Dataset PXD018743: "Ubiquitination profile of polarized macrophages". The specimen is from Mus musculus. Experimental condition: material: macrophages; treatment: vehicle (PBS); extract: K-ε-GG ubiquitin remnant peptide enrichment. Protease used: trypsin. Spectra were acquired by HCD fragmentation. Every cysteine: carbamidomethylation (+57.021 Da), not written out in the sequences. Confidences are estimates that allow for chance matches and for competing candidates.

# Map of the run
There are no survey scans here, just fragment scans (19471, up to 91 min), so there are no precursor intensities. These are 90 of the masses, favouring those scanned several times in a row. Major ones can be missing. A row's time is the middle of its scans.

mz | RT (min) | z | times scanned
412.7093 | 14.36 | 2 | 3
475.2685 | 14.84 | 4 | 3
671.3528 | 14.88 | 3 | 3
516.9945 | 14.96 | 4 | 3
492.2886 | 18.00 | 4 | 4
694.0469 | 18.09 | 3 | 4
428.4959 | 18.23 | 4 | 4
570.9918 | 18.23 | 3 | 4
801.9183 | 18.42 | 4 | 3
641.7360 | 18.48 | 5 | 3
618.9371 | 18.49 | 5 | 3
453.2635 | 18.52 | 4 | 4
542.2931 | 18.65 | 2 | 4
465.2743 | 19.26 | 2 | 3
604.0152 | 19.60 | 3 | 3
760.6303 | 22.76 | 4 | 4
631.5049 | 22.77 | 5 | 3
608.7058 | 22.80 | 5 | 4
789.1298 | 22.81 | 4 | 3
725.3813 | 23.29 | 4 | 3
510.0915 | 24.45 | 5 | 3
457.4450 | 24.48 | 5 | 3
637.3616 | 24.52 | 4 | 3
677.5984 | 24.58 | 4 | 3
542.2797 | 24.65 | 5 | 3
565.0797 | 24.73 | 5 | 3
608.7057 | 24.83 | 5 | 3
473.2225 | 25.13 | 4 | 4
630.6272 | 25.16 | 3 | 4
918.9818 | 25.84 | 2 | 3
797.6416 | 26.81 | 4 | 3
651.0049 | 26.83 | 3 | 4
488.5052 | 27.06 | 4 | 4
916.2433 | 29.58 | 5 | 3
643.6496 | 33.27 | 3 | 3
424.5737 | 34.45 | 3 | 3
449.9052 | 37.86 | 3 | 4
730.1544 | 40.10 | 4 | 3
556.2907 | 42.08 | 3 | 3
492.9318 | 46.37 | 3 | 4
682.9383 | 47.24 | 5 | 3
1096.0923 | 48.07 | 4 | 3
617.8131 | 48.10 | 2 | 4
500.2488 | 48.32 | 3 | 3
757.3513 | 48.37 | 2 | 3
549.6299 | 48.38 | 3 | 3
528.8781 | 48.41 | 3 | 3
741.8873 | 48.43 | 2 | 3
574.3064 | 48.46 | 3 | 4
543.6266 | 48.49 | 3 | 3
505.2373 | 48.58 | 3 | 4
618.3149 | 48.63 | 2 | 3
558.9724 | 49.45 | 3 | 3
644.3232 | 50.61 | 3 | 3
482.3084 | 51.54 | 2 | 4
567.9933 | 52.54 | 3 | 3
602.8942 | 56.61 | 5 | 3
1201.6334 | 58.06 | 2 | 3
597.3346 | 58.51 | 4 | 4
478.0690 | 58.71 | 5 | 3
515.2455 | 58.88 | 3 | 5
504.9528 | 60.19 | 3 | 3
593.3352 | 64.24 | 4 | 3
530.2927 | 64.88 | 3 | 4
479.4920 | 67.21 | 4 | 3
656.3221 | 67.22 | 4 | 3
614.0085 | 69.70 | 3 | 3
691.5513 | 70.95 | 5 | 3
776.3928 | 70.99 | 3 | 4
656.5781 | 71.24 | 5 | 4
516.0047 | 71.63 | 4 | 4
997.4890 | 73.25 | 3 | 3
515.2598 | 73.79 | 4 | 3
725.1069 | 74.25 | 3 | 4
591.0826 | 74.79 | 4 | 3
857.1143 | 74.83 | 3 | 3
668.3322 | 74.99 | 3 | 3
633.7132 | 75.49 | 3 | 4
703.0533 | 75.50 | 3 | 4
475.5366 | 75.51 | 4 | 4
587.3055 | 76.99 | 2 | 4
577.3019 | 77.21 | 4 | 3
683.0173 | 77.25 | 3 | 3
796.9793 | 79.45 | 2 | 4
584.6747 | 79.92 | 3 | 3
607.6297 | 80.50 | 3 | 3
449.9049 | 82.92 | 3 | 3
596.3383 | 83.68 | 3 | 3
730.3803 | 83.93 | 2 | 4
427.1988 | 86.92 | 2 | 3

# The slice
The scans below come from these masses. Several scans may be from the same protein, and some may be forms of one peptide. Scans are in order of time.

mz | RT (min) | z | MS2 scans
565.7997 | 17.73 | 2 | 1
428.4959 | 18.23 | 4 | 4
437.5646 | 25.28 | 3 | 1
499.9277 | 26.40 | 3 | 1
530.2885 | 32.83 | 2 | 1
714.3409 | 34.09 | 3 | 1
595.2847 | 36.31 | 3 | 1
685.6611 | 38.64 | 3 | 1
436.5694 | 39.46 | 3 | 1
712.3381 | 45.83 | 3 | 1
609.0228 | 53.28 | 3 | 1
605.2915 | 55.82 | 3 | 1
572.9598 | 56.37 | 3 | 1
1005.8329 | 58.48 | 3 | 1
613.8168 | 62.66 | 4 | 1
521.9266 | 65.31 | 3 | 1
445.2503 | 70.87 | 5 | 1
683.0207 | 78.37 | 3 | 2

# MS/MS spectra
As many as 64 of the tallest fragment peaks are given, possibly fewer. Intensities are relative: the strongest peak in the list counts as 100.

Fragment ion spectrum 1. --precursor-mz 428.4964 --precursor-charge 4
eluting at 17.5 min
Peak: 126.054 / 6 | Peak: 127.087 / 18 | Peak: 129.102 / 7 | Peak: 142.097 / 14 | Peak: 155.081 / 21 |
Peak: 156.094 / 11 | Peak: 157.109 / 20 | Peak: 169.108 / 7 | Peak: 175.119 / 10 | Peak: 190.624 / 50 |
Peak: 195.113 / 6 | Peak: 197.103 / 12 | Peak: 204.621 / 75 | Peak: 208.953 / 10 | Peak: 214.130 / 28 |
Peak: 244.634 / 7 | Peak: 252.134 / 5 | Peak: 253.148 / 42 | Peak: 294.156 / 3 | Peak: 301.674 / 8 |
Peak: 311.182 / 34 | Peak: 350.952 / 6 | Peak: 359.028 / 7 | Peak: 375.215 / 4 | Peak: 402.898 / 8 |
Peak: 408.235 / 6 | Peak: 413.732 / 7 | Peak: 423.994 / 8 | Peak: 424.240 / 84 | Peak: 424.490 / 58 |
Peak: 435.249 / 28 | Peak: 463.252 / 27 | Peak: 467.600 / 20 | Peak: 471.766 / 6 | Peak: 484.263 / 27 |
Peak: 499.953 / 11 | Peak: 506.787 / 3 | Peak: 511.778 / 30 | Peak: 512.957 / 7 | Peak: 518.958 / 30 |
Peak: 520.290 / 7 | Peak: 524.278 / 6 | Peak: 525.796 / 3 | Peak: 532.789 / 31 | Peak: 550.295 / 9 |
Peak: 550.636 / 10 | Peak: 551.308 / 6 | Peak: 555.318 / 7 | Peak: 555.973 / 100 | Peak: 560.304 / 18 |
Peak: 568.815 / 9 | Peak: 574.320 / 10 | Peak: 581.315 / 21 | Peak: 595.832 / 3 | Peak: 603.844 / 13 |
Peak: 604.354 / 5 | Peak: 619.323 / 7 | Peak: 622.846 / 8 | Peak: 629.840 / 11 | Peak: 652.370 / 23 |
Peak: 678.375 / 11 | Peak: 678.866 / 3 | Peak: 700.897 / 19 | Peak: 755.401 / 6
Fragment matches: no ion series assigned
Top candidate: unassigned

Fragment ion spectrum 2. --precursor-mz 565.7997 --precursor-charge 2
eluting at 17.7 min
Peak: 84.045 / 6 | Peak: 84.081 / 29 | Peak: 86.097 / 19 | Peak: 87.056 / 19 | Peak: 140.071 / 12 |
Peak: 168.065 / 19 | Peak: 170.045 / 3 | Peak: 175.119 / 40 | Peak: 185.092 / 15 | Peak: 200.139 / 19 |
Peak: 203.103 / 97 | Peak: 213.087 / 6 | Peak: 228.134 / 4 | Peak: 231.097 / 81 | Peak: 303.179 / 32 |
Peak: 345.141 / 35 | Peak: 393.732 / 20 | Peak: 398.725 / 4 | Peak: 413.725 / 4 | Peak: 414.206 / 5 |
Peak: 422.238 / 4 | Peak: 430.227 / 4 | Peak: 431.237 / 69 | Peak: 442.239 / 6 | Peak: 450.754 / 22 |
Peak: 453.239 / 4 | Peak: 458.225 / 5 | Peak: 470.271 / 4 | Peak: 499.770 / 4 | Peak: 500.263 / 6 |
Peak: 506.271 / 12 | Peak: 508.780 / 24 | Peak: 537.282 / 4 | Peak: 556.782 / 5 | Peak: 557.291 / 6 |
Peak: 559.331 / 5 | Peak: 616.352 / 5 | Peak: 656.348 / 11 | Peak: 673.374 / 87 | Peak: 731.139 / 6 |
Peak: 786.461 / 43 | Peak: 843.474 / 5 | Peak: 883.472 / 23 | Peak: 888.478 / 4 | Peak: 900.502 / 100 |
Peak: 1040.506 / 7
Fragment matches: 84.045 -> Imm-E-18 | 86.097 -> Imm-L/I | 87.056 -> Imm-N | 175.119 -> y1 | 200.139 -> int. NL-28 | 203.103 -> a2 | 213.087 -> b2-18 | 228.134 -> int. NL | 231.097 -> b2 | 303.179 -> y2 | 345.141 -> b3 | 393.732 -> y5^2 | 414.206 -> y3-17 | 430.227 -> a4 | 431.237 -> y3 | 442.239 -> y6-17^2 | 450.754 -> y6^2 | 458.225 -> b4 | 470.271 -> int. NLK[+114.0429] | 506.271 -> y7-18^2 | 557.291 -> precursor-17^2 | 656.348 -> y4-17 | 673.374 -> y4 | 786.461 -> y5 | 883.472 -> y6-17 | 900.502 -> y6
Top candidate: TENLK[+114.0429]QQR
P(correct): 0.99
Source protein: Syntaxin-5 (Stx5, Q8K1E0)

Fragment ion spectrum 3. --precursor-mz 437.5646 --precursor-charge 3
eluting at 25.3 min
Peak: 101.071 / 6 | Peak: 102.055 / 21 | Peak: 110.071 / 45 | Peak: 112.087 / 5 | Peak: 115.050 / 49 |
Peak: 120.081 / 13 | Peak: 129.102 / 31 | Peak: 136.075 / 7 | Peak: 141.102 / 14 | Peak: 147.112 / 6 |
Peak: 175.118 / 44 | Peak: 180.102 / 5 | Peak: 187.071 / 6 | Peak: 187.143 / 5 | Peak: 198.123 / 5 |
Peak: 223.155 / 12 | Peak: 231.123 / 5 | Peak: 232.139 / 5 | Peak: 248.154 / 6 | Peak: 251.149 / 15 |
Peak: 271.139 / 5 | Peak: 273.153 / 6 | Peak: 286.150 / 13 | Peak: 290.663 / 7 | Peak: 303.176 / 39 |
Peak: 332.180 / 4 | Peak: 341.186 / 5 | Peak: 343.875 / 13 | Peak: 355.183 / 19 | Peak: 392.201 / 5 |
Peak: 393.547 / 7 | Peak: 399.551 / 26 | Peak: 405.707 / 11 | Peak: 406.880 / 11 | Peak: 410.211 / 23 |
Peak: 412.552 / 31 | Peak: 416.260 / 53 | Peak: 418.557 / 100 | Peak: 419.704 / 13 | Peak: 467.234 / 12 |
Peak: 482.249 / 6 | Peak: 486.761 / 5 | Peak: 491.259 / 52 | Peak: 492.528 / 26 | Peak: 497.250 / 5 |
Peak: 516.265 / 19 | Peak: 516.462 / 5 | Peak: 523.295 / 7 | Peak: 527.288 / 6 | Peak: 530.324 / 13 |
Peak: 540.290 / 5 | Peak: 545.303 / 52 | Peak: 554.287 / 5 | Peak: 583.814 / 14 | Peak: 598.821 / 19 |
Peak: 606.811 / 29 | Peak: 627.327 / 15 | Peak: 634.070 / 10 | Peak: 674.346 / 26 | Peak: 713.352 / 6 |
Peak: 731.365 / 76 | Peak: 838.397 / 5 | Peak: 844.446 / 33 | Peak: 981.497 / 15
Fragment matches: 101.071 -> Imm-Q | 102.055 -> Imm-E | 110.071 -> Imm-H | 112.087 -> Imm-R-17 | 175.118 -> y1 | 187.071 -> int. GE | 223.155 -> int. HL-28 | 251.149 -> int. HL | 273.153 -> y4^2 | 286.150 -> y2-17 | 290.663 -> b4^2 | 303.176 -> y2 | 416.260 -> y3 | 467.234 -> b3 | 482.249 -> y8-18^2 | 491.259 -> y8^2 | 527.288 -> y4-18 | 545.303 -> y4 | 674.346 -> y5 | 713.352 -> y6-18 | 731.365 -> y6 | 844.446 -> y7
Top candidate: SK[+114.0429]HLGEELQR
P(correct): 0.99
Source protein: ATP-binding cassette sub-family C member 4 (Abcc4, E9Q236)

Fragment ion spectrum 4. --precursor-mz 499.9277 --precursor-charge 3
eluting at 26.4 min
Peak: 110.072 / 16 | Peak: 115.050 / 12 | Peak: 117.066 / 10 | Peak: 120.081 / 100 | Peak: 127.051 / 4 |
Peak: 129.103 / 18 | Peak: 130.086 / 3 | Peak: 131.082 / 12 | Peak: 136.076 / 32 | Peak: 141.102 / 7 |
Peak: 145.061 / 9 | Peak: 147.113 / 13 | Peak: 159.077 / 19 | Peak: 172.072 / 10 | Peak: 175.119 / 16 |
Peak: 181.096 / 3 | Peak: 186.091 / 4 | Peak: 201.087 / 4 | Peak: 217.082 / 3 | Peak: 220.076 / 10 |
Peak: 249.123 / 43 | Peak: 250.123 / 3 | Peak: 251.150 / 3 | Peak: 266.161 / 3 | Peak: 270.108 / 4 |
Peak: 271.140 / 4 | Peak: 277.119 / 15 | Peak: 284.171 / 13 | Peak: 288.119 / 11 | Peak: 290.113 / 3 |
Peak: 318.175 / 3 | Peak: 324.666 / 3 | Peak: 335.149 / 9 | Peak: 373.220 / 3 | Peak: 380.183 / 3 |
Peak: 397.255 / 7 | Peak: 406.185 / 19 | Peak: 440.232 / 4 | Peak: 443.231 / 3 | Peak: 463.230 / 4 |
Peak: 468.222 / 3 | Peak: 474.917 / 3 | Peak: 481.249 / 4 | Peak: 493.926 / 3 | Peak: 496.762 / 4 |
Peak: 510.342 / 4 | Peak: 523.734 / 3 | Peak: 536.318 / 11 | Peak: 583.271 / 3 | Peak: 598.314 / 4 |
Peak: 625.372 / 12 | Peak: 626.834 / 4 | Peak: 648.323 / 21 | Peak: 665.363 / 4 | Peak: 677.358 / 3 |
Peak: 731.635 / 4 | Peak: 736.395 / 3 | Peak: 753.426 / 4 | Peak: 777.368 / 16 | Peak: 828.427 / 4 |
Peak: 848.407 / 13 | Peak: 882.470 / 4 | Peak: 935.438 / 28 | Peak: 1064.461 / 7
Fragment matches: 110.072 -> Imm-H | 117.066 -> a2 | 127.051 -> b2-18 | 129.103 -> y1-18 | 130.086 -> y1-17 | 145.061 -> b2 | 147.113 -> y1 | 266.161 -> y2-18 | 284.171 -> y2 | 397.255 -> y3 | 493.926 -> precursor-18^3 | 496.762 -> y8-18^2 | 510.342 -> y4 | 625.372 -> y5 | 626.834 -> y9^2 | 677.358 -> y10^2 | 736.395 -> y6-17 | 753.426 -> y6 | 882.470 -> y7
Top candidate: GSTK[+114.0429]QEQDLLHK
P(correct): 0.99
Source protein: Myb-binding protein 1A (Mybbp1a, Q7TPV4)

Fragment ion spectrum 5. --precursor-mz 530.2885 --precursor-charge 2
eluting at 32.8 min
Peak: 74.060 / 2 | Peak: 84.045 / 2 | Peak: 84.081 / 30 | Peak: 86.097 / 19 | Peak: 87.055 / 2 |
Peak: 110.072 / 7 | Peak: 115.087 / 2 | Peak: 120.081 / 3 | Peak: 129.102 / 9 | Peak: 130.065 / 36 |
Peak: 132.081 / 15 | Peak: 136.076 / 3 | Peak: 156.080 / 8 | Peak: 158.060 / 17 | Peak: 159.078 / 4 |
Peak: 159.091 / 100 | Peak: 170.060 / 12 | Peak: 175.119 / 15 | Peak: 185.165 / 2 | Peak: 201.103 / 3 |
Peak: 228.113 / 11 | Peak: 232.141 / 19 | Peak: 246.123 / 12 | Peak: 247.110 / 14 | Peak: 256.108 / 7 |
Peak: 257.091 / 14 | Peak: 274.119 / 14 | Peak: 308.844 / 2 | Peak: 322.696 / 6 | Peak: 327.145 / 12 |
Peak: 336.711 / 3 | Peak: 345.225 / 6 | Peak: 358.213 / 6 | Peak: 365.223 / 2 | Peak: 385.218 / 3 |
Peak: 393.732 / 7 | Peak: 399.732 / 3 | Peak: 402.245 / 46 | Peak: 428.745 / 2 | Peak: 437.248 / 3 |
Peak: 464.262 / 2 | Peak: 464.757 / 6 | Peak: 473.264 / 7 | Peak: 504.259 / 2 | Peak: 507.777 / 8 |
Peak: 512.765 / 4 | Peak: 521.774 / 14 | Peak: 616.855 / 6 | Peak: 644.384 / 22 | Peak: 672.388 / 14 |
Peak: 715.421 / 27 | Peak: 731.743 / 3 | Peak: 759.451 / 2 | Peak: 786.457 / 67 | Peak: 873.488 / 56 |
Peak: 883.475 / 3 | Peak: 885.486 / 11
Fragment matches: 86.097 -> Imm-L/I | 159.078 -> int. SA | 159.091 -> Imm-W | 175.119 -> y1 | 232.141 -> y2 | 246.123 -> a2 | 256.108 -> b2-18 | 274.119 -> b2 | 322.696 -> y5^2 | 327.145 -> b3-18 | 345.225 -> y3 | 358.213 -> y6^2 | 385.218 -> y4-17 | 393.732 -> y7^2 | 402.245 -> y4 | 437.248 -> y8^2 | 521.774 -> precursor-17^2 | 644.384 -> y5 | 715.421 -> y6 | 786.457 -> y7 | 873.488 -> y8
Top candidate: WSAAK[+114.0429]GIGR
P(correct): 0.99
Source protein: Tubulin-specific chaperone D (Tbcd, Q8BYA0)

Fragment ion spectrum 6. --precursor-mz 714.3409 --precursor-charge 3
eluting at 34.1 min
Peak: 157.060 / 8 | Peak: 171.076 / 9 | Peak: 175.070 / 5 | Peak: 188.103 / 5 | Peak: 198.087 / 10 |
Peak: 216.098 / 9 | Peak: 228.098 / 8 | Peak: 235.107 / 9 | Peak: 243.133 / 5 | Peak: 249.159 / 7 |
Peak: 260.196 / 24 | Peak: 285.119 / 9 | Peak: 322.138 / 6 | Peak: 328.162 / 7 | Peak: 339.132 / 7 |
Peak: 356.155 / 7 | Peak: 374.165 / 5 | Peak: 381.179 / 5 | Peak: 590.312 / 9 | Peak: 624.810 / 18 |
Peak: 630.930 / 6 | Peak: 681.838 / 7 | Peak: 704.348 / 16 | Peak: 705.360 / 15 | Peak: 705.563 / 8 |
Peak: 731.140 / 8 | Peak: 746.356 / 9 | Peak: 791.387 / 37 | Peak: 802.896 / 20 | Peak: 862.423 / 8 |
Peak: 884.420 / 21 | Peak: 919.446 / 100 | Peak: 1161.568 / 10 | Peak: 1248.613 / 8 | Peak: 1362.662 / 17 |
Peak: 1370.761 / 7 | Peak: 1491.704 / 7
Fragment matches: 157.060 -> int. SS-18 | 175.070 -> int. SS | 188.103 -> a3 | 198.087 -> b3-18 | 216.098 -> b3 | 235.107 -> int. AY | 243.133 -> int. LE | 260.196 -> y2 | 285.119 -> b4-18 | 322.138 -> int. SAY | 356.155 -> b5-18 | 374.165 -> b5 | 590.312 -> y5 | 624.810 -> y11^2 | 681.838 -> y12^2 | 704.348 -> y6 | 746.356 -> y13^2 | 791.387 -> y7 | 802.896 -> y14^2 | 862.423 -> y8 | 884.420 -> y15^2 | 919.446 -> y9 | 1161.568 -> y10 | 1248.613 -> y11 | 1362.662 -> y12 | 1491.704 -> y13
Top candidate: GASSAYLENSK[+114.0429]GASNNSEIK
P(correct): 0.99
Source protein: Ubiquitin-protein ligase E3A (Ube3a, O08759)

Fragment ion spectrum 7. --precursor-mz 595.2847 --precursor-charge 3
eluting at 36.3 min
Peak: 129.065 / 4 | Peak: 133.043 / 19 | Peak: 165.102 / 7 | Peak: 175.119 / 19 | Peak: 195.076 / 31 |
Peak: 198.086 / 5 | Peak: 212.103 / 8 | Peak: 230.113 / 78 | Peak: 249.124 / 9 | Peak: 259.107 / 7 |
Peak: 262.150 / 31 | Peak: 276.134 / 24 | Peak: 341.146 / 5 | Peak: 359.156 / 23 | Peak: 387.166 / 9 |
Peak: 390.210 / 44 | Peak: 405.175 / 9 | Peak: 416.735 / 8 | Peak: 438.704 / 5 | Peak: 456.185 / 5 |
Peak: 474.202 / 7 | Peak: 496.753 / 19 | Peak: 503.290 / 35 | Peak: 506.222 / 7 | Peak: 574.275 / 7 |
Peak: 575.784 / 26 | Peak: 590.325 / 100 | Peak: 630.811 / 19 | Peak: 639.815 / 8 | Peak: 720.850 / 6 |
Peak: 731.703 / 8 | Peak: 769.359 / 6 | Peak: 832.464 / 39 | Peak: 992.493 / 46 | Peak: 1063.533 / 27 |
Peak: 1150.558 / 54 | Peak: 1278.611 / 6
Fragment matches: 133.043 -> Imm-C(cam) | 175.119 -> y1 | 212.103 -> b2-18 | 230.113 -> b2 | 262.150 -> y2 | 276.134 -> int. FQ | 341.146 -> b3-18 | 359.156 -> b3 | 387.166 -> int. QEF-18 | 390.210 -> y3 | 405.175 -> int. QEF | 416.735 -> y6^2 | 496.753 -> y7^2 | 503.290 -> y4 | 506.222 -> b4 | 575.784 -> y9^2 | 590.325 -> y5 | 630.811 -> y10-18^2 | 639.815 -> y10^2 | 769.359 -> y12-17^2 | 832.464 -> y6 | 992.493 -> y7 | 1063.533 -> y8 | 1150.558 -> y9 | 1278.611 -> y10
Top candidate: TQEFQSACK[+114.0429]SLQSR
P(correct): 0.99
Source protein: Syntaxin-5 (Stx5, Q8K1E0)

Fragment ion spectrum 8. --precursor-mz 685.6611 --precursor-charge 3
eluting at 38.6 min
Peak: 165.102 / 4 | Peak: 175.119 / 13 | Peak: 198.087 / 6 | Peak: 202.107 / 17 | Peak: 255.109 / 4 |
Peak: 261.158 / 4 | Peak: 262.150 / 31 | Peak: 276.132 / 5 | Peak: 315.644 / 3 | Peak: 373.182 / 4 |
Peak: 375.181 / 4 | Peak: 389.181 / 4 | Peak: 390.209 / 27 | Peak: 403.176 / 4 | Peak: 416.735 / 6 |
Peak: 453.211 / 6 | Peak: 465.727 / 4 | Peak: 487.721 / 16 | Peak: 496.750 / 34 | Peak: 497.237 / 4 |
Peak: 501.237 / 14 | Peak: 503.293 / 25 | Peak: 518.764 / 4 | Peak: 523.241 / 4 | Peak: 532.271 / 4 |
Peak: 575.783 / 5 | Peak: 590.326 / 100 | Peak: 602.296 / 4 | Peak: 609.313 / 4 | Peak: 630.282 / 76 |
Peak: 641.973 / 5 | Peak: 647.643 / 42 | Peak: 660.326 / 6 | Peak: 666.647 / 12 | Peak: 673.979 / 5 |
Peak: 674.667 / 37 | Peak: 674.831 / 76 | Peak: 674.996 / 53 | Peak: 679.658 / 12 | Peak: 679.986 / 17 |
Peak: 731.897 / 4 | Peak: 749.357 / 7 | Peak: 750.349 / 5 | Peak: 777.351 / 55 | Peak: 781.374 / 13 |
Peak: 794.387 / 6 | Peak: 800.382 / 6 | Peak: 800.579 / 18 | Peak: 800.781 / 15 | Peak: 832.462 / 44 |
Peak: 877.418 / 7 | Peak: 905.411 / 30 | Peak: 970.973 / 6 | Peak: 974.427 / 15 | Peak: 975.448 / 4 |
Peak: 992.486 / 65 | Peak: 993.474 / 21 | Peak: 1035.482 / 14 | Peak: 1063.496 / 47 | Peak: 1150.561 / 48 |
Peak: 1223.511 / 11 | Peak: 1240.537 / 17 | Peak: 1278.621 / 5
Compared with scan 7, the neutral mass is about 271.13 Da heavier. Recurring here: that scan's y5, y6, y6^2, y7, y7^2, y9, y9^2 and y10. Shifted by that mass: that scan's b2 to 501.237 (b4 here), b3 to 630.282 (b5 here), b4 to 777.351 (b6 here).
Fragment matches: 175.119 -> y1 | 255.109 -> b2-17 | 262.150 -> y2 | 276.132 -> int. FQ | 315.644 -> b5^2 | 373.182 -> b3 | 375.181 -> int. CK[+114.0429]-28 | 389.181 -> b6^2 | 390.209 -> y3 | 403.176 -> int. CK[+114.0429] | 416.735 -> y6^2 | 453.211 -> b7^2 | 487.721 -> b8-18^2 | 496.750 -> y7^2 | 501.237 -> b4 | 503.293 -> y4 | 523.241 -> b9-18^2 | 532.271 -> y8^2 | 575.783 -> y9^2 | 590.326 -> y5 | 630.282 -> b5 | 679.658 -> precursor-18^3 | 679.986 -> precursor-17^3 | 749.357 -> a6 | 777.351 -> b6 | 832.462 -> y6 | 877.418 -> a7 | 905.411 -> b7 | 974.427 -> b8-18 | 992.486 -> y7 | 1150.561 -> y9 | 1223.511 -> b10 | 1278.621 -> y10
Top candidate: DRTQEFQSACK[+114.0429]SLQSR
P(correct): 0.99
Source protein: Syntaxin-5 (Stx5, Q8K1E0)

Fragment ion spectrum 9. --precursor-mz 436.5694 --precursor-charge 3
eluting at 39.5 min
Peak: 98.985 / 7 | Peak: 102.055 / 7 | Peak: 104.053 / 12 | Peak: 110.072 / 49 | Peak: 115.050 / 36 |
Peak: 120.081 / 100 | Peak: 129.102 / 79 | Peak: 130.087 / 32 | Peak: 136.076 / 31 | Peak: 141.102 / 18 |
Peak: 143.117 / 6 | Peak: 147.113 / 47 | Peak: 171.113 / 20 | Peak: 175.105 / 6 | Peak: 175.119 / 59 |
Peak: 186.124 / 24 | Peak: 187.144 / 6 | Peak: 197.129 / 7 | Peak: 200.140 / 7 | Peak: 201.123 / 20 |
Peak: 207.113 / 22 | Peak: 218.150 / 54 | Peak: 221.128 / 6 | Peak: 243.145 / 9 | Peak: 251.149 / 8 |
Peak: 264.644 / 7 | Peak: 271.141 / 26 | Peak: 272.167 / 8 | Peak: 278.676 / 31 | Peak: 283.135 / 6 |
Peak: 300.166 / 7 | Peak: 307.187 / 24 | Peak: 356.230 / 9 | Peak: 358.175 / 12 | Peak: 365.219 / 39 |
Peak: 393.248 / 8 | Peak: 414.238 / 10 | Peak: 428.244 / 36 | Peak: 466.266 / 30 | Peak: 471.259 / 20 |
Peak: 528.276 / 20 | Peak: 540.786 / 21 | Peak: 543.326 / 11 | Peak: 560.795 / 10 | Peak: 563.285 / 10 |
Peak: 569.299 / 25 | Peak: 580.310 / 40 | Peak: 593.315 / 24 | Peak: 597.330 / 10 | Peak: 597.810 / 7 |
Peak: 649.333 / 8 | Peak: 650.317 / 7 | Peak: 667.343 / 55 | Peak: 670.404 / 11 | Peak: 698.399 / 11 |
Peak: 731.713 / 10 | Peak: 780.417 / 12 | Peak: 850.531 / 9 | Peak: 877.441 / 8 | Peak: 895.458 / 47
Fragment matches: 120.081 -> Imm-F | 129.102 -> y1-18 | 130.087 -> y1-17 | 143.117 -> a2 | 147.113 -> y1 | 171.113 -> b2 | 200.140 -> y2-18 | 201.123 -> y2-17 | 218.150 -> y2 | 264.644 -> b4^2 | 300.166 -> int. GK[+114.0429] | 358.175 -> int. K[+114.0429]D | 365.219 -> y3 | 466.266 -> y4 | 471.259 -> int. K[+114.0429]DL | 528.276 -> b4 | 563.285 -> y5-17 | 569.299 -> y9^2 | 580.310 -> y5 | 597.810 -> y10^2 | 649.333 -> y6-18 | 650.317 -> y6-17 | 667.343 -> y6 | 780.417 -> y7 | 877.441 -> y8-18 | 895.458 -> y8
Top candidate: IGK[+114.0429]DLSNTFAK
P(correct): 0.99
Source protein: Syntaxin-5 (Stx5, Q8K1E0)

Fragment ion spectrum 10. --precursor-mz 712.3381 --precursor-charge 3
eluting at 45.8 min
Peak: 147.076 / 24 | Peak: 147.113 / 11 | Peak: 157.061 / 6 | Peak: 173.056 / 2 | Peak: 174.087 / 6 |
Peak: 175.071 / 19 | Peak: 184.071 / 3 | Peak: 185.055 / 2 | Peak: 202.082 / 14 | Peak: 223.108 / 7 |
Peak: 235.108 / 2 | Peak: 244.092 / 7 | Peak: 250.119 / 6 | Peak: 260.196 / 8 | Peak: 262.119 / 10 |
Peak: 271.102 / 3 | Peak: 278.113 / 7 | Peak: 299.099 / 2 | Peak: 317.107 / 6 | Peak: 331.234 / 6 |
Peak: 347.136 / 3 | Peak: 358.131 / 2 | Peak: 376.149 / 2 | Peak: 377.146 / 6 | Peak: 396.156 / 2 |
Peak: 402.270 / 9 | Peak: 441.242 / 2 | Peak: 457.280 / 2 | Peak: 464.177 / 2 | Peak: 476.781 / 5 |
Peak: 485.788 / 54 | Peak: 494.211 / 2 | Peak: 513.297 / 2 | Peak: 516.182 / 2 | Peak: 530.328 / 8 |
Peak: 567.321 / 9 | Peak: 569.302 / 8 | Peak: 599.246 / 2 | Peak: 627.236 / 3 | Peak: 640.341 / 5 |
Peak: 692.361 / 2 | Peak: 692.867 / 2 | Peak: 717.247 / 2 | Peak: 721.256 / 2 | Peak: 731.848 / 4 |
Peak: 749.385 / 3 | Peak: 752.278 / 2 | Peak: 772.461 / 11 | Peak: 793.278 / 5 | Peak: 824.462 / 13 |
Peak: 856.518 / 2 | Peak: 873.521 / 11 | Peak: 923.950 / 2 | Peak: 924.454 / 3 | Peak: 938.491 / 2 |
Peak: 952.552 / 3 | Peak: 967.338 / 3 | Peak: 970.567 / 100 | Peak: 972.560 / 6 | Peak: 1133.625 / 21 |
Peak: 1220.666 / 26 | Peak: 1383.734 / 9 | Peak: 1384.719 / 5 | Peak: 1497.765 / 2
Fragment matches: 147.076 -> a2 | 147.113 -> y1 | 157.061 -> b2-18 | 174.087 -> int. SN-28 | 175.071 -> b2 | 184.071 -> int. SN-18 | 202.082 -> int. SN | 250.119 -> int. NY-28 | 260.196 -> y2 | 262.119 -> int. FN | 271.102 -> b3-18 | 278.113 -> int. NY | 299.099 -> int. NSD-18 | 317.107 -> int. NSD | 331.234 -> y3 | 358.131 -> b4-18 | 376.149 -> b4 | 377.146 -> int. DFN | 402.270 -> y4 | 441.242 -> int. PTK[+114.0429] | 464.177 -> int. NSDF | 476.781 -> y8-18^2 | 485.788 -> y8^2 | 513.297 -> y5-17 | 530.328 -> y5 | 567.321 -> y9^2 | 569.302 -> int. PTK[+114.0429]Q | 640.341 -> int. PTK[+114.0429]QA | 692.361 -> y11^2 | 692.867 -> y11^2 M+1 | 749.385 -> y12^2 | 752.278 -> b7 | 772.461 -> y6 | 873.521 -> y7 | 923.950 -> y15^2 | 924.454 -> y15^2 M+1 | 952.552 -> y8-18 | 970.567 -> y8 | 1133.625 -> y9 | 1220.666 -> y10 | 1383.734 -> y11 | 1497.765 -> y12
Top candidate: SSNSDFNYSYPTK[+114.0429]QAALK
P(correct): 0.99
Source protein: Sodium-coupled neutral amino acid symporter 2 (Slc38a2, Q8CFE6)

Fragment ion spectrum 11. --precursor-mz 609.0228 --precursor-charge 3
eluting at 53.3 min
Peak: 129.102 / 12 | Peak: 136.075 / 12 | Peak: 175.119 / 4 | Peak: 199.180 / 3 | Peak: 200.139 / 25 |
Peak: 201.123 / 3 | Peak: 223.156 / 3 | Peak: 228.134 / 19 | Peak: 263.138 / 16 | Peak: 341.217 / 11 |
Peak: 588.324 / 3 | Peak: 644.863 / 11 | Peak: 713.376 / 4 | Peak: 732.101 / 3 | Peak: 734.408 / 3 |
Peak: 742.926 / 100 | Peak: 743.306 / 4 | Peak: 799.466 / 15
Fragment matches: 175.119 -> y1 | 200.139 -> a2 | 228.134 -> b2 | 341.217 -> b3 | 588.324 -> y11^2 | 644.863 -> y12^2 | 734.408 -> y14-17^2 | 742.926 -> y14^2 | 799.466 -> y15^2
Top candidate: NLLPVLAQHVAGPSRPR
P(correct): 0.90
Source protein: Myb-binding protein 1A (Mybbp1a, Q7TPV4)

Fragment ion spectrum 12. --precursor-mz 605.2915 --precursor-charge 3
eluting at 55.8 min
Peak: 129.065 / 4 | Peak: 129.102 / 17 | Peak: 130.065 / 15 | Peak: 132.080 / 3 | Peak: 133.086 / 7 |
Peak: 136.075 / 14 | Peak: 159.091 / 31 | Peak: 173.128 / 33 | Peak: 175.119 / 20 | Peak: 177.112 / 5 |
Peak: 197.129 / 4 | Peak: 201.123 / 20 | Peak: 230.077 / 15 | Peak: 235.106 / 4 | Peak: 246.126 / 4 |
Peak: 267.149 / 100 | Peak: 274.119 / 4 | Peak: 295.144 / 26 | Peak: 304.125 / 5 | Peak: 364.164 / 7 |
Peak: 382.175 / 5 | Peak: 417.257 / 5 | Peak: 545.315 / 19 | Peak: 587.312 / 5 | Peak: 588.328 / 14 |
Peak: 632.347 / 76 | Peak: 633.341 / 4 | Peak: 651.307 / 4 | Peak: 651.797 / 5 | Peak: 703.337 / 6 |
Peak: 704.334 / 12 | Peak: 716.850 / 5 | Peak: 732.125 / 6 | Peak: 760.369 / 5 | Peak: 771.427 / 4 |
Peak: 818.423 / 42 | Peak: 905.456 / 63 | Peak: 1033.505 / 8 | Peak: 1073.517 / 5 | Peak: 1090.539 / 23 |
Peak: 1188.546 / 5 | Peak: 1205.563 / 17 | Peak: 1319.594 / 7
Fragment matches: 159.091 -> Imm-W | 173.128 -> int. SL-28 | 175.119 -> y1 | 201.123 -> int. SL | 230.077 -> int. ND | 235.106 -> int. FS | 246.126 -> int. SW-28 | 267.149 -> a2 | 274.119 -> int. SW | 295.144 -> b2 | 364.164 -> b3-18 | 382.175 -> b3 | 417.257 -> y2 | 545.315 -> y3 | 632.347 -> y4 | 651.307 -> y10-18^2 | 651.797 -> y10-17^2 | 716.850 -> y11^2 | 760.369 -> y12^2 | 818.423 -> y5 | 905.456 -> y6 | 1073.517 -> y8-17 | 1090.539 -> y8 | 1188.546 -> y9-17 | 1205.563 -> y9
Top candidate: FFSLNDGQSWSQK[+114.0429]R
P(correct): 0.99
Source protein: Nuclear receptor coactivator 3 (Ncoa3, O09000)

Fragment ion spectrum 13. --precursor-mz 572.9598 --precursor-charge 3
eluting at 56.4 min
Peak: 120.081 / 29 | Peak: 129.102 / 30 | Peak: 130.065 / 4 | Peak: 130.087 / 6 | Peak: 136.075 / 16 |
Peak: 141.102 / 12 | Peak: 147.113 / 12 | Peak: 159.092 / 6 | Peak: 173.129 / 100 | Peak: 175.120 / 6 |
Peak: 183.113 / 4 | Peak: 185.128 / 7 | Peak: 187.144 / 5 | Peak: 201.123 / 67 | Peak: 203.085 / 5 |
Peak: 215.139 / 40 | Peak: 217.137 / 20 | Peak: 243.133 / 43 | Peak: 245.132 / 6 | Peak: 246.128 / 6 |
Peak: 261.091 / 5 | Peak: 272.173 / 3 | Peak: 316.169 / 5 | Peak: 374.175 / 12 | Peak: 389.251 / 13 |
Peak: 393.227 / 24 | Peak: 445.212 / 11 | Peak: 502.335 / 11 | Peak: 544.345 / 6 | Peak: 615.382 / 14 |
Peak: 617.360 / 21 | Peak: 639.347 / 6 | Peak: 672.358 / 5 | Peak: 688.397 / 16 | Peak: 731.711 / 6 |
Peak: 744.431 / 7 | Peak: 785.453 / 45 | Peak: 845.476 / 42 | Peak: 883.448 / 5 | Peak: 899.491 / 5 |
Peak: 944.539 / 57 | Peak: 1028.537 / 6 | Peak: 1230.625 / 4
Fragment matches: 129.102 -> y1-18 | 130.087 -> y1-17 | 147.113 -> y1 | 215.139 -> a2 | 243.133 -> b2 | 316.169 -> int. MIA | 374.175 -> b3 | 389.251 -> y2 | 393.227 -> y6^2 | 445.212 -> int. EMIA | 502.335 -> y3 | 617.360 -> y4 | 639.347 -> int. PADLK[+114.0429] | 672.358 -> y11^2 | 688.397 -> y5 | 785.453 -> y6 | 899.491 -> y7 | 1028.537 -> y8 | 1230.625 -> y10
Top candidate: LEMIAMENPADLK[+114.0429]K
P(correct): 0.99
Source protein: Ubiquitin-protein ligase E3A (Ube3a, O08759)
Apparently also in the isolation window: TVVTEAGNLLK [z=2] - 201.123 -> b2 | 544.345 -> y5 | 615.382 -> y6 | 845.476 -> y8 | 944.539 -> y9

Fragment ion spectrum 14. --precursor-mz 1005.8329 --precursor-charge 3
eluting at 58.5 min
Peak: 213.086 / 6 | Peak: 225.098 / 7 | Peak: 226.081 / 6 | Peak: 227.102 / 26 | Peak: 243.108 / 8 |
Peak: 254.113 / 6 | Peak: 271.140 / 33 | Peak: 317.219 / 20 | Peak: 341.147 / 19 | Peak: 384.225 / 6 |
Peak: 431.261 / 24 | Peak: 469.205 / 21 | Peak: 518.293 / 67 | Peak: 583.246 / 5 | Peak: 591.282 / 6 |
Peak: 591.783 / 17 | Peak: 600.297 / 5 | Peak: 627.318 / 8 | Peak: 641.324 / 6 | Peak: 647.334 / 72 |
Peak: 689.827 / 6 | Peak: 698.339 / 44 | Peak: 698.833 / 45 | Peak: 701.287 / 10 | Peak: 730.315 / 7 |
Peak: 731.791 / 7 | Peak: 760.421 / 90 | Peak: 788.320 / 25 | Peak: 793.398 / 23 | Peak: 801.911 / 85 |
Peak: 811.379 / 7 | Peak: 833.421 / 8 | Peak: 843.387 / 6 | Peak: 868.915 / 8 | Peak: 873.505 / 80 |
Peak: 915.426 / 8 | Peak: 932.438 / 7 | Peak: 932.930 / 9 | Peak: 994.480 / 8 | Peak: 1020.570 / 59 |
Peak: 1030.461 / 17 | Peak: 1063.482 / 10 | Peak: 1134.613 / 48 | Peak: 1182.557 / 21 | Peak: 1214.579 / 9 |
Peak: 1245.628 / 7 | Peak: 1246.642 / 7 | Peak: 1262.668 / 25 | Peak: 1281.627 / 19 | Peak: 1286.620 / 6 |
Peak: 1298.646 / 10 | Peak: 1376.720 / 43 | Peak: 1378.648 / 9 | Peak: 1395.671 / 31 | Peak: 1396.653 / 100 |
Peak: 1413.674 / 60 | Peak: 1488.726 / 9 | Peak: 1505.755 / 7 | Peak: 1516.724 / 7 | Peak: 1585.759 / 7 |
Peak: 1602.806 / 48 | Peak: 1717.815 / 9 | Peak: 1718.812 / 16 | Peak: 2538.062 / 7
Fragment matches: 213.086 -> int. DP | 225.098 -> int. SH | 227.102 -> int. PE | 243.108 -> int. NQ | 254.113 -> b3-17 | 271.140 -> b3 | 317.219 -> y3 | 341.147 -> int. PEN | 384.225 -> b4 | 431.261 -> y4 | 469.205 -> int. PENQ | 518.293 -> y5 | 583.246 -> int. PENQN | 591.282 -> b10-18^2 | 591.783 -> b10-17^2 | 600.297 -> b10^2 | 647.334 -> y6 | 698.339 -> b12-18^2 | 698.833 -> b12-17^2 | 730.315 -> int. PENQNF | 760.421 -> y7 | 793.398 -> y14-17^2 | 801.911 -> y14^2 | 811.379 -> b14-18^2 | 833.421 -> b7-17 | 873.505 -> y8 | 932.438 -> b16-18^2 | 932.930 -> b16-17^2 | 1020.570 -> y9 | 1063.482 -> b18-17^2 | 1134.613 -> y10 | 1182.557 -> b10-17 | 1262.668 -> y11 | 1281.627 -> b11-17 | 1298.646 -> b11 | 1376.720 -> y12 | 1395.671 -> b12-18 | 1396.653 -> b12-17 | 1413.674 -> b12 | 1488.726 -> y13-17 | 1505.755 -> y13 | 1602.806 -> y14
Top candidate: QAALK[+114.0429]SHYADVDPENQNFLLESNLGK
P(correct): 0.99
Source protein: Sodium-coupled neutral amino acid symporter 2 (Slc38a2, Q8CFE6)

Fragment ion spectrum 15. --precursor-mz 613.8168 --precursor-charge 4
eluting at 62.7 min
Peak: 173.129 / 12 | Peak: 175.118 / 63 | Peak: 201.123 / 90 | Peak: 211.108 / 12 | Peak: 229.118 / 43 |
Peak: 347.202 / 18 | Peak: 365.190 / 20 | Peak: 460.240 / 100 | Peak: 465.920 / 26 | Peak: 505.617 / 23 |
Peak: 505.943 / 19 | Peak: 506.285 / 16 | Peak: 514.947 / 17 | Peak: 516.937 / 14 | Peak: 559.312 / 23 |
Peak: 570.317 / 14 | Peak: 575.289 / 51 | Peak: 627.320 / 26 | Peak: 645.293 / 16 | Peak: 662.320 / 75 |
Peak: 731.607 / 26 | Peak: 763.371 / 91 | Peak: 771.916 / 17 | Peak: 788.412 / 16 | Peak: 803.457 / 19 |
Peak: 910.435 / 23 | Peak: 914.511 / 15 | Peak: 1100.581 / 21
Fragment matches: 175.118 -> y1 | 211.108 -> b2-17 | 347.202 -> y3 | 365.190 -> b3 | 465.920 -> b12^3 | 514.947 -> b13^3 | 575.289 -> y5 | 627.320 -> b5 | 645.293 -> y6-17 | 662.320 -> y6 | 763.371 -> y7 | 771.916 -> b13^2 | 910.435 -> y8
Top candidate: LNHYVLYKAVHGFFTSNNATR
P(correct): 0.90
Source protein: 26S proteasome non-ATPase regulatory subunit 3 (Psmd3, P14685)

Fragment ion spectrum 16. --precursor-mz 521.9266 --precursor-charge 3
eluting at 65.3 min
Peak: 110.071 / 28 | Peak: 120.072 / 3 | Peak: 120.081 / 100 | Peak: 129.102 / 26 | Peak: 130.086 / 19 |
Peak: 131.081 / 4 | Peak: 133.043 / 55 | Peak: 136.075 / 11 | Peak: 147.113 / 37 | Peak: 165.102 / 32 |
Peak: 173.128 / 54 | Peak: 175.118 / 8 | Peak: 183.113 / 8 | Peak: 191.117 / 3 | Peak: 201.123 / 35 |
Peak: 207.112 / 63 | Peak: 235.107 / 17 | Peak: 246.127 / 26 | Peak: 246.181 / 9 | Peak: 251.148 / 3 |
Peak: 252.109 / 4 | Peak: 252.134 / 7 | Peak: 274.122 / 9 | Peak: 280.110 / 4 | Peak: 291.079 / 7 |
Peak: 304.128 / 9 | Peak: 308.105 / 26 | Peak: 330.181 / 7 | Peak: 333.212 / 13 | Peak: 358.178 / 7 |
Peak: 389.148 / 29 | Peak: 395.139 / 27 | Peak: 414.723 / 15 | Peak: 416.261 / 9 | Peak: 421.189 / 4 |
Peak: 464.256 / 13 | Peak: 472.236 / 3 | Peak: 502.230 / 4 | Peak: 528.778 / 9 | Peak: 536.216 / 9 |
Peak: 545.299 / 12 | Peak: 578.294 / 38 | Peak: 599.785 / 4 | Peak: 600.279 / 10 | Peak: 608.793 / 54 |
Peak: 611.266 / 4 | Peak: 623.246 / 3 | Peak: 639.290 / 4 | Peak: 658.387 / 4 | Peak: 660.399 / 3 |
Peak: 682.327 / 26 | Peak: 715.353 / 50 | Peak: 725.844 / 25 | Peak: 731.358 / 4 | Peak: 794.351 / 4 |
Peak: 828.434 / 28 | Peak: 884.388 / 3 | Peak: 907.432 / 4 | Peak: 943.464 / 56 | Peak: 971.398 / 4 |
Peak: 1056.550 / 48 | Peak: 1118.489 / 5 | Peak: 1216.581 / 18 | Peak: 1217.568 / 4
Fragment matches: 110.071 -> Imm-H | 120.081 -> Imm-F | 129.102 -> y1-18 | 130.086 -> y1-17 | 133.043 -> Imm-C(cam) | 147.113 -> y1 | 173.128 -> a2 | 183.113 -> b2-18 | 201.123 -> b2 | 207.112 -> int. SF-28 | 235.107 -> int. SF | 246.127 -> int. CL-28 | 246.181 -> y2 | 251.148 -> int. IH | 252.109 -> int. HN | 274.122 -> int. CL | 280.110 -> int. FC-28 | 308.105 -> int. FC | 330.181 -> b3-18 | 333.212 -> y3 | 358.178 -> y6^2 | 389.148 -> int. CLD | 395.139 -> int. SFC | 414.723 -> y7^2 | 421.189 -> int. FCL | 464.256 -> y4 | 472.236 -> y8^2 | 502.230 -> int. CLDI | 528.778 -> y9^2 | 536.216 -> int. FCLD | 578.294 -> y5 | 599.785 -> y10-18^2 | 600.279 -> y10-17^2 | 608.793 -> y10^2 | 682.327 -> y11^2 | 715.353 -> y6 | 725.844 -> y12^2 | 828.434 -> y7 | 943.464 -> y8 | 1056.550 -> y9 | 1216.581 -> y10
Top candidate: ISFCLDIHNMSVK
P(correct): 0.99
Source protein: 26S proteasome non-ATPase regulatory subunit 3 (Psmd3, P14685)

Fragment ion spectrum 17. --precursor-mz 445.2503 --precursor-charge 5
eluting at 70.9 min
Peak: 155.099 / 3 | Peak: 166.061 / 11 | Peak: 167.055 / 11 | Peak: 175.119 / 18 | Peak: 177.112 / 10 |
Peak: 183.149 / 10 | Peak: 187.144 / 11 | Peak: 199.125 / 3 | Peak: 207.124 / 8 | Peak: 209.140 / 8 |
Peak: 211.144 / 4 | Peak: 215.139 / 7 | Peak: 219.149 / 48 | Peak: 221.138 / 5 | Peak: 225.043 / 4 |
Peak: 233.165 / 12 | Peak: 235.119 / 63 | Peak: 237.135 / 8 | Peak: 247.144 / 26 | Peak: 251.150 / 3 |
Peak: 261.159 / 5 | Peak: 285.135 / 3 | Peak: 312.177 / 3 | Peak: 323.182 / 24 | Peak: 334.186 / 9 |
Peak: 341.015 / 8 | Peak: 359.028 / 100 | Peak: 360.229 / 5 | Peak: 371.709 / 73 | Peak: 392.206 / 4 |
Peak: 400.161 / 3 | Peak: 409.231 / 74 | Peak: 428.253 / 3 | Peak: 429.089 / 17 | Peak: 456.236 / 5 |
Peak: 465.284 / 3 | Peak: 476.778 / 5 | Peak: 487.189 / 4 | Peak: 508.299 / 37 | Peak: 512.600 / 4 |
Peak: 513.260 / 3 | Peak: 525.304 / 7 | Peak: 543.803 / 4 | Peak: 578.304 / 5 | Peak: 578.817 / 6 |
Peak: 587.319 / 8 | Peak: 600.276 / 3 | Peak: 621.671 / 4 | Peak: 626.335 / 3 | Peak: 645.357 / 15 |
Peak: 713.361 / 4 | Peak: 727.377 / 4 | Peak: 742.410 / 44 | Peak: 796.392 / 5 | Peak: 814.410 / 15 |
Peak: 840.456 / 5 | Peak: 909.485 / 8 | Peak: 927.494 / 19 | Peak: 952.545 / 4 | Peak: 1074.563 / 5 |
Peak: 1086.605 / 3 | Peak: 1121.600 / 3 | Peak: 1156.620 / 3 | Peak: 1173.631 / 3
Fragment matches: 175.119 -> y1 | 183.149 -> int. PI-28 | 187.144 -> int. LT-28 | 207.124 -> int. PH-28 | 209.140 -> int. HV-28 | 211.144 -> int. PI | 215.139 -> int. LT | 219.149 -> a2 | 233.165 -> int. FL-28 | 235.119 -> int. PH | 237.135 -> int. HV | 247.144 -> b2 | 251.150 -> int. LH | 261.159 -> int. FL | 285.135 -> int. HF | 312.177 -> y2 | 323.182 -> y5^2 | 334.186 -> int. PHV | 360.229 -> b3 | 371.709 -> y6^2 | 392.206 -> y3-17 | 400.161 -> int. HFD | 409.231 -> y3 | 428.253 -> y7^2 | 465.284 -> int. TLLH | 476.778 -> y8^2 | 508.299 -> y4 | 512.600 -> y13^3 | 525.304 -> y9^2 | 543.803 -> b9^2 | 587.319 -> b10^2 | 621.671 -> y16^3 | 626.335 -> y11^2 | 645.357 -> y5 | 742.410 -> y6 | 952.545 -> y8 | 1086.605 -> b9 | 1173.631 -> b10
Top candidate: VFLTLLHFDSPPIPHVPHR
P(correct): 0.99
Source protein: Tubulin-specific chaperone D (Tbcd, Q8BYA0)

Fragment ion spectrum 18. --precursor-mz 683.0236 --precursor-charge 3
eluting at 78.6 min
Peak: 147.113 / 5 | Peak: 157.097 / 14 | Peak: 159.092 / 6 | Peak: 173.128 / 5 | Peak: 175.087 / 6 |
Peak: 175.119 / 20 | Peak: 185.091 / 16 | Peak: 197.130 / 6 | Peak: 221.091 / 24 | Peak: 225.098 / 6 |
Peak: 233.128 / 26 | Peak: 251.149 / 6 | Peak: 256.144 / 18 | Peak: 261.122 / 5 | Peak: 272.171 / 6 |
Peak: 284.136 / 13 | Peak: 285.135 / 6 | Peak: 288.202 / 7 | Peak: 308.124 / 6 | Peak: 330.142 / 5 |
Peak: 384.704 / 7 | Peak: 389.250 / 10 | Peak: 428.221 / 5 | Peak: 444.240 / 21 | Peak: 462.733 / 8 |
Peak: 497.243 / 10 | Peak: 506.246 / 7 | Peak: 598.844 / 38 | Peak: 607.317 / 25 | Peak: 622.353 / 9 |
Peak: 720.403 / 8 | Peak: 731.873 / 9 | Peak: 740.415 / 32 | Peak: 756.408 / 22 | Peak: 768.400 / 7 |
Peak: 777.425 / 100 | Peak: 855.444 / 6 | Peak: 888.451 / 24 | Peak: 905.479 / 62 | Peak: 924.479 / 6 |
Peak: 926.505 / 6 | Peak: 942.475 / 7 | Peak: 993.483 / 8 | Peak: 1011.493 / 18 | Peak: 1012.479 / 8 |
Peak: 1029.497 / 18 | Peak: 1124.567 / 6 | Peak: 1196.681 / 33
Fragment matches: 157.097 -> a2 | 159.092 -> Imm-W | 175.119 -> y1 | 185.091 -> b2 | 197.130 -> int. PV | 225.098 -> int. SH | 251.149 -> int. HL | 288.202 -> y2 | 384.704 -> b7^2 | 389.250 -> y3 | 428.221 -> b8^2 | 444.240 -> y7-18^2 | 462.733 -> b9-18^2 | 506.246 -> b10-18^2 | 607.317 -> y4 | 720.403 -> y5 | 756.408 -> y13-18^2 | 768.400 -> b7 | 777.425 -> y6 | 855.444 -> b8 | 888.451 -> y7-17 | 905.479 -> y7 | 942.475 -> b9 | 1011.493 -> b10-18 | 1029.497 -> b10 | 1124.567 -> b11-18
Top candidate: SPVFSHLSSSLQGLW[+31.9898]TIR
P(correct): 0.90
Source protein: ATP-binding cassette sub-family C member 4 (Abcc4, E9Q236)

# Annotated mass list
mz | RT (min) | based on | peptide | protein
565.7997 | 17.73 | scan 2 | TENLK[+114.0429]QQR | Stx5
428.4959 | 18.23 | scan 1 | no label | -
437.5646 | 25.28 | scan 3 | SK[+114.0429]HLGEELQR | Abcc4
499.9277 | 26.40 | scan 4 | GSTK[+114.0429]QEQDLLHK | Mybbp1a
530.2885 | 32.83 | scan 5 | WSAAK[+114.0429]GIGR | Tbcd
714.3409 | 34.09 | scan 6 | GASSAYLENSK[+114.0429]GASNNSEIK | Ube3a
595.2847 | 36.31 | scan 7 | TQEFQSACK[+114.0429]SLQSR | Stx5
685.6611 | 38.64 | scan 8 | DRTQEFQSACK[+114.0429]SLQSR | Stx5
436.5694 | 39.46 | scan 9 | IGK[+114.0429]DLSNTFAK | Stx5
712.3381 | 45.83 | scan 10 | SSNSDFNYSYPTK[+114.0429]QAALK | Slc38a2
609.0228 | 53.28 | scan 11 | NLLPVLAQHVAGPSRPR | Mybbp1a
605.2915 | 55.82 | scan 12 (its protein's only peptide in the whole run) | FFSLNDGQSWSQK[+114.0429]R | Ncoa3 (rests on one peptide)
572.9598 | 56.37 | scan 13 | LEMIAMENPADLK[+114.0429]K | Ube3a
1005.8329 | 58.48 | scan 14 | QAALK[+114.0429]SHYADVDPENQNFLLESNLGK | Slc38a2
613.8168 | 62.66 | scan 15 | LNHYVLYKAVHGFFTSNNATR | Psmd3
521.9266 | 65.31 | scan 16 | ISFCLDIHNMSVK | Psmd3
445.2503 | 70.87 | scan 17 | VFLTLLHFDSPPIPHVPHR | Tbcd
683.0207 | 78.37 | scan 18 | SPVFSHLSSSLQGLW[+31.9898]TIR | Abcc4

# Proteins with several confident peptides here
- Scans 2, 7, 8 and 9: 4 peptides of Syntaxin-5 (Stx5, Q8K1E0). These scans cover residues 59-74, 101-111 and 198-205 of its 355 residues.
- Scans 3 and 18: 2 peptides of ATP-binding cassette sub-family C member 4 (Abcc4, E9Q236). These scans cover residues 53-62 and 898-915 of its 1325 residues.
- Scans 4 and 11: 2 peptides of Myb-binding protein 1A (Mybbp1a, Q7TPV4). These scans cover residues 863-874 and 1006-1022 of its 1344 residues.
- Scans 5 and 17: 2 peptides of Tubulin-specific chaperone D (Tbcd, Q8BYA0). These scans cover residues 380-388 and 927-945 of its 1196 residues.
- Scans 6 and 13: 2 peptides of Ubiquitin-protein ligase E3A (Ube3a, O08759). These scans cover residues 89-108 and 535-548 of its 870 residues.
- Scans 10 and 14: 2 peptides of Sodium-coupled neutral amino acid symporter 2 (Slc38a2, Q8CFE6). These scans cover residues 21-59 of its 504 residues.
- Scans 15 and 16: 2 peptides of 26S proteasome non-ATPase regulatory subunit 3 (Psmd3, P14685). These scans cover residues 104-124 and 476-488 of its 530 residues.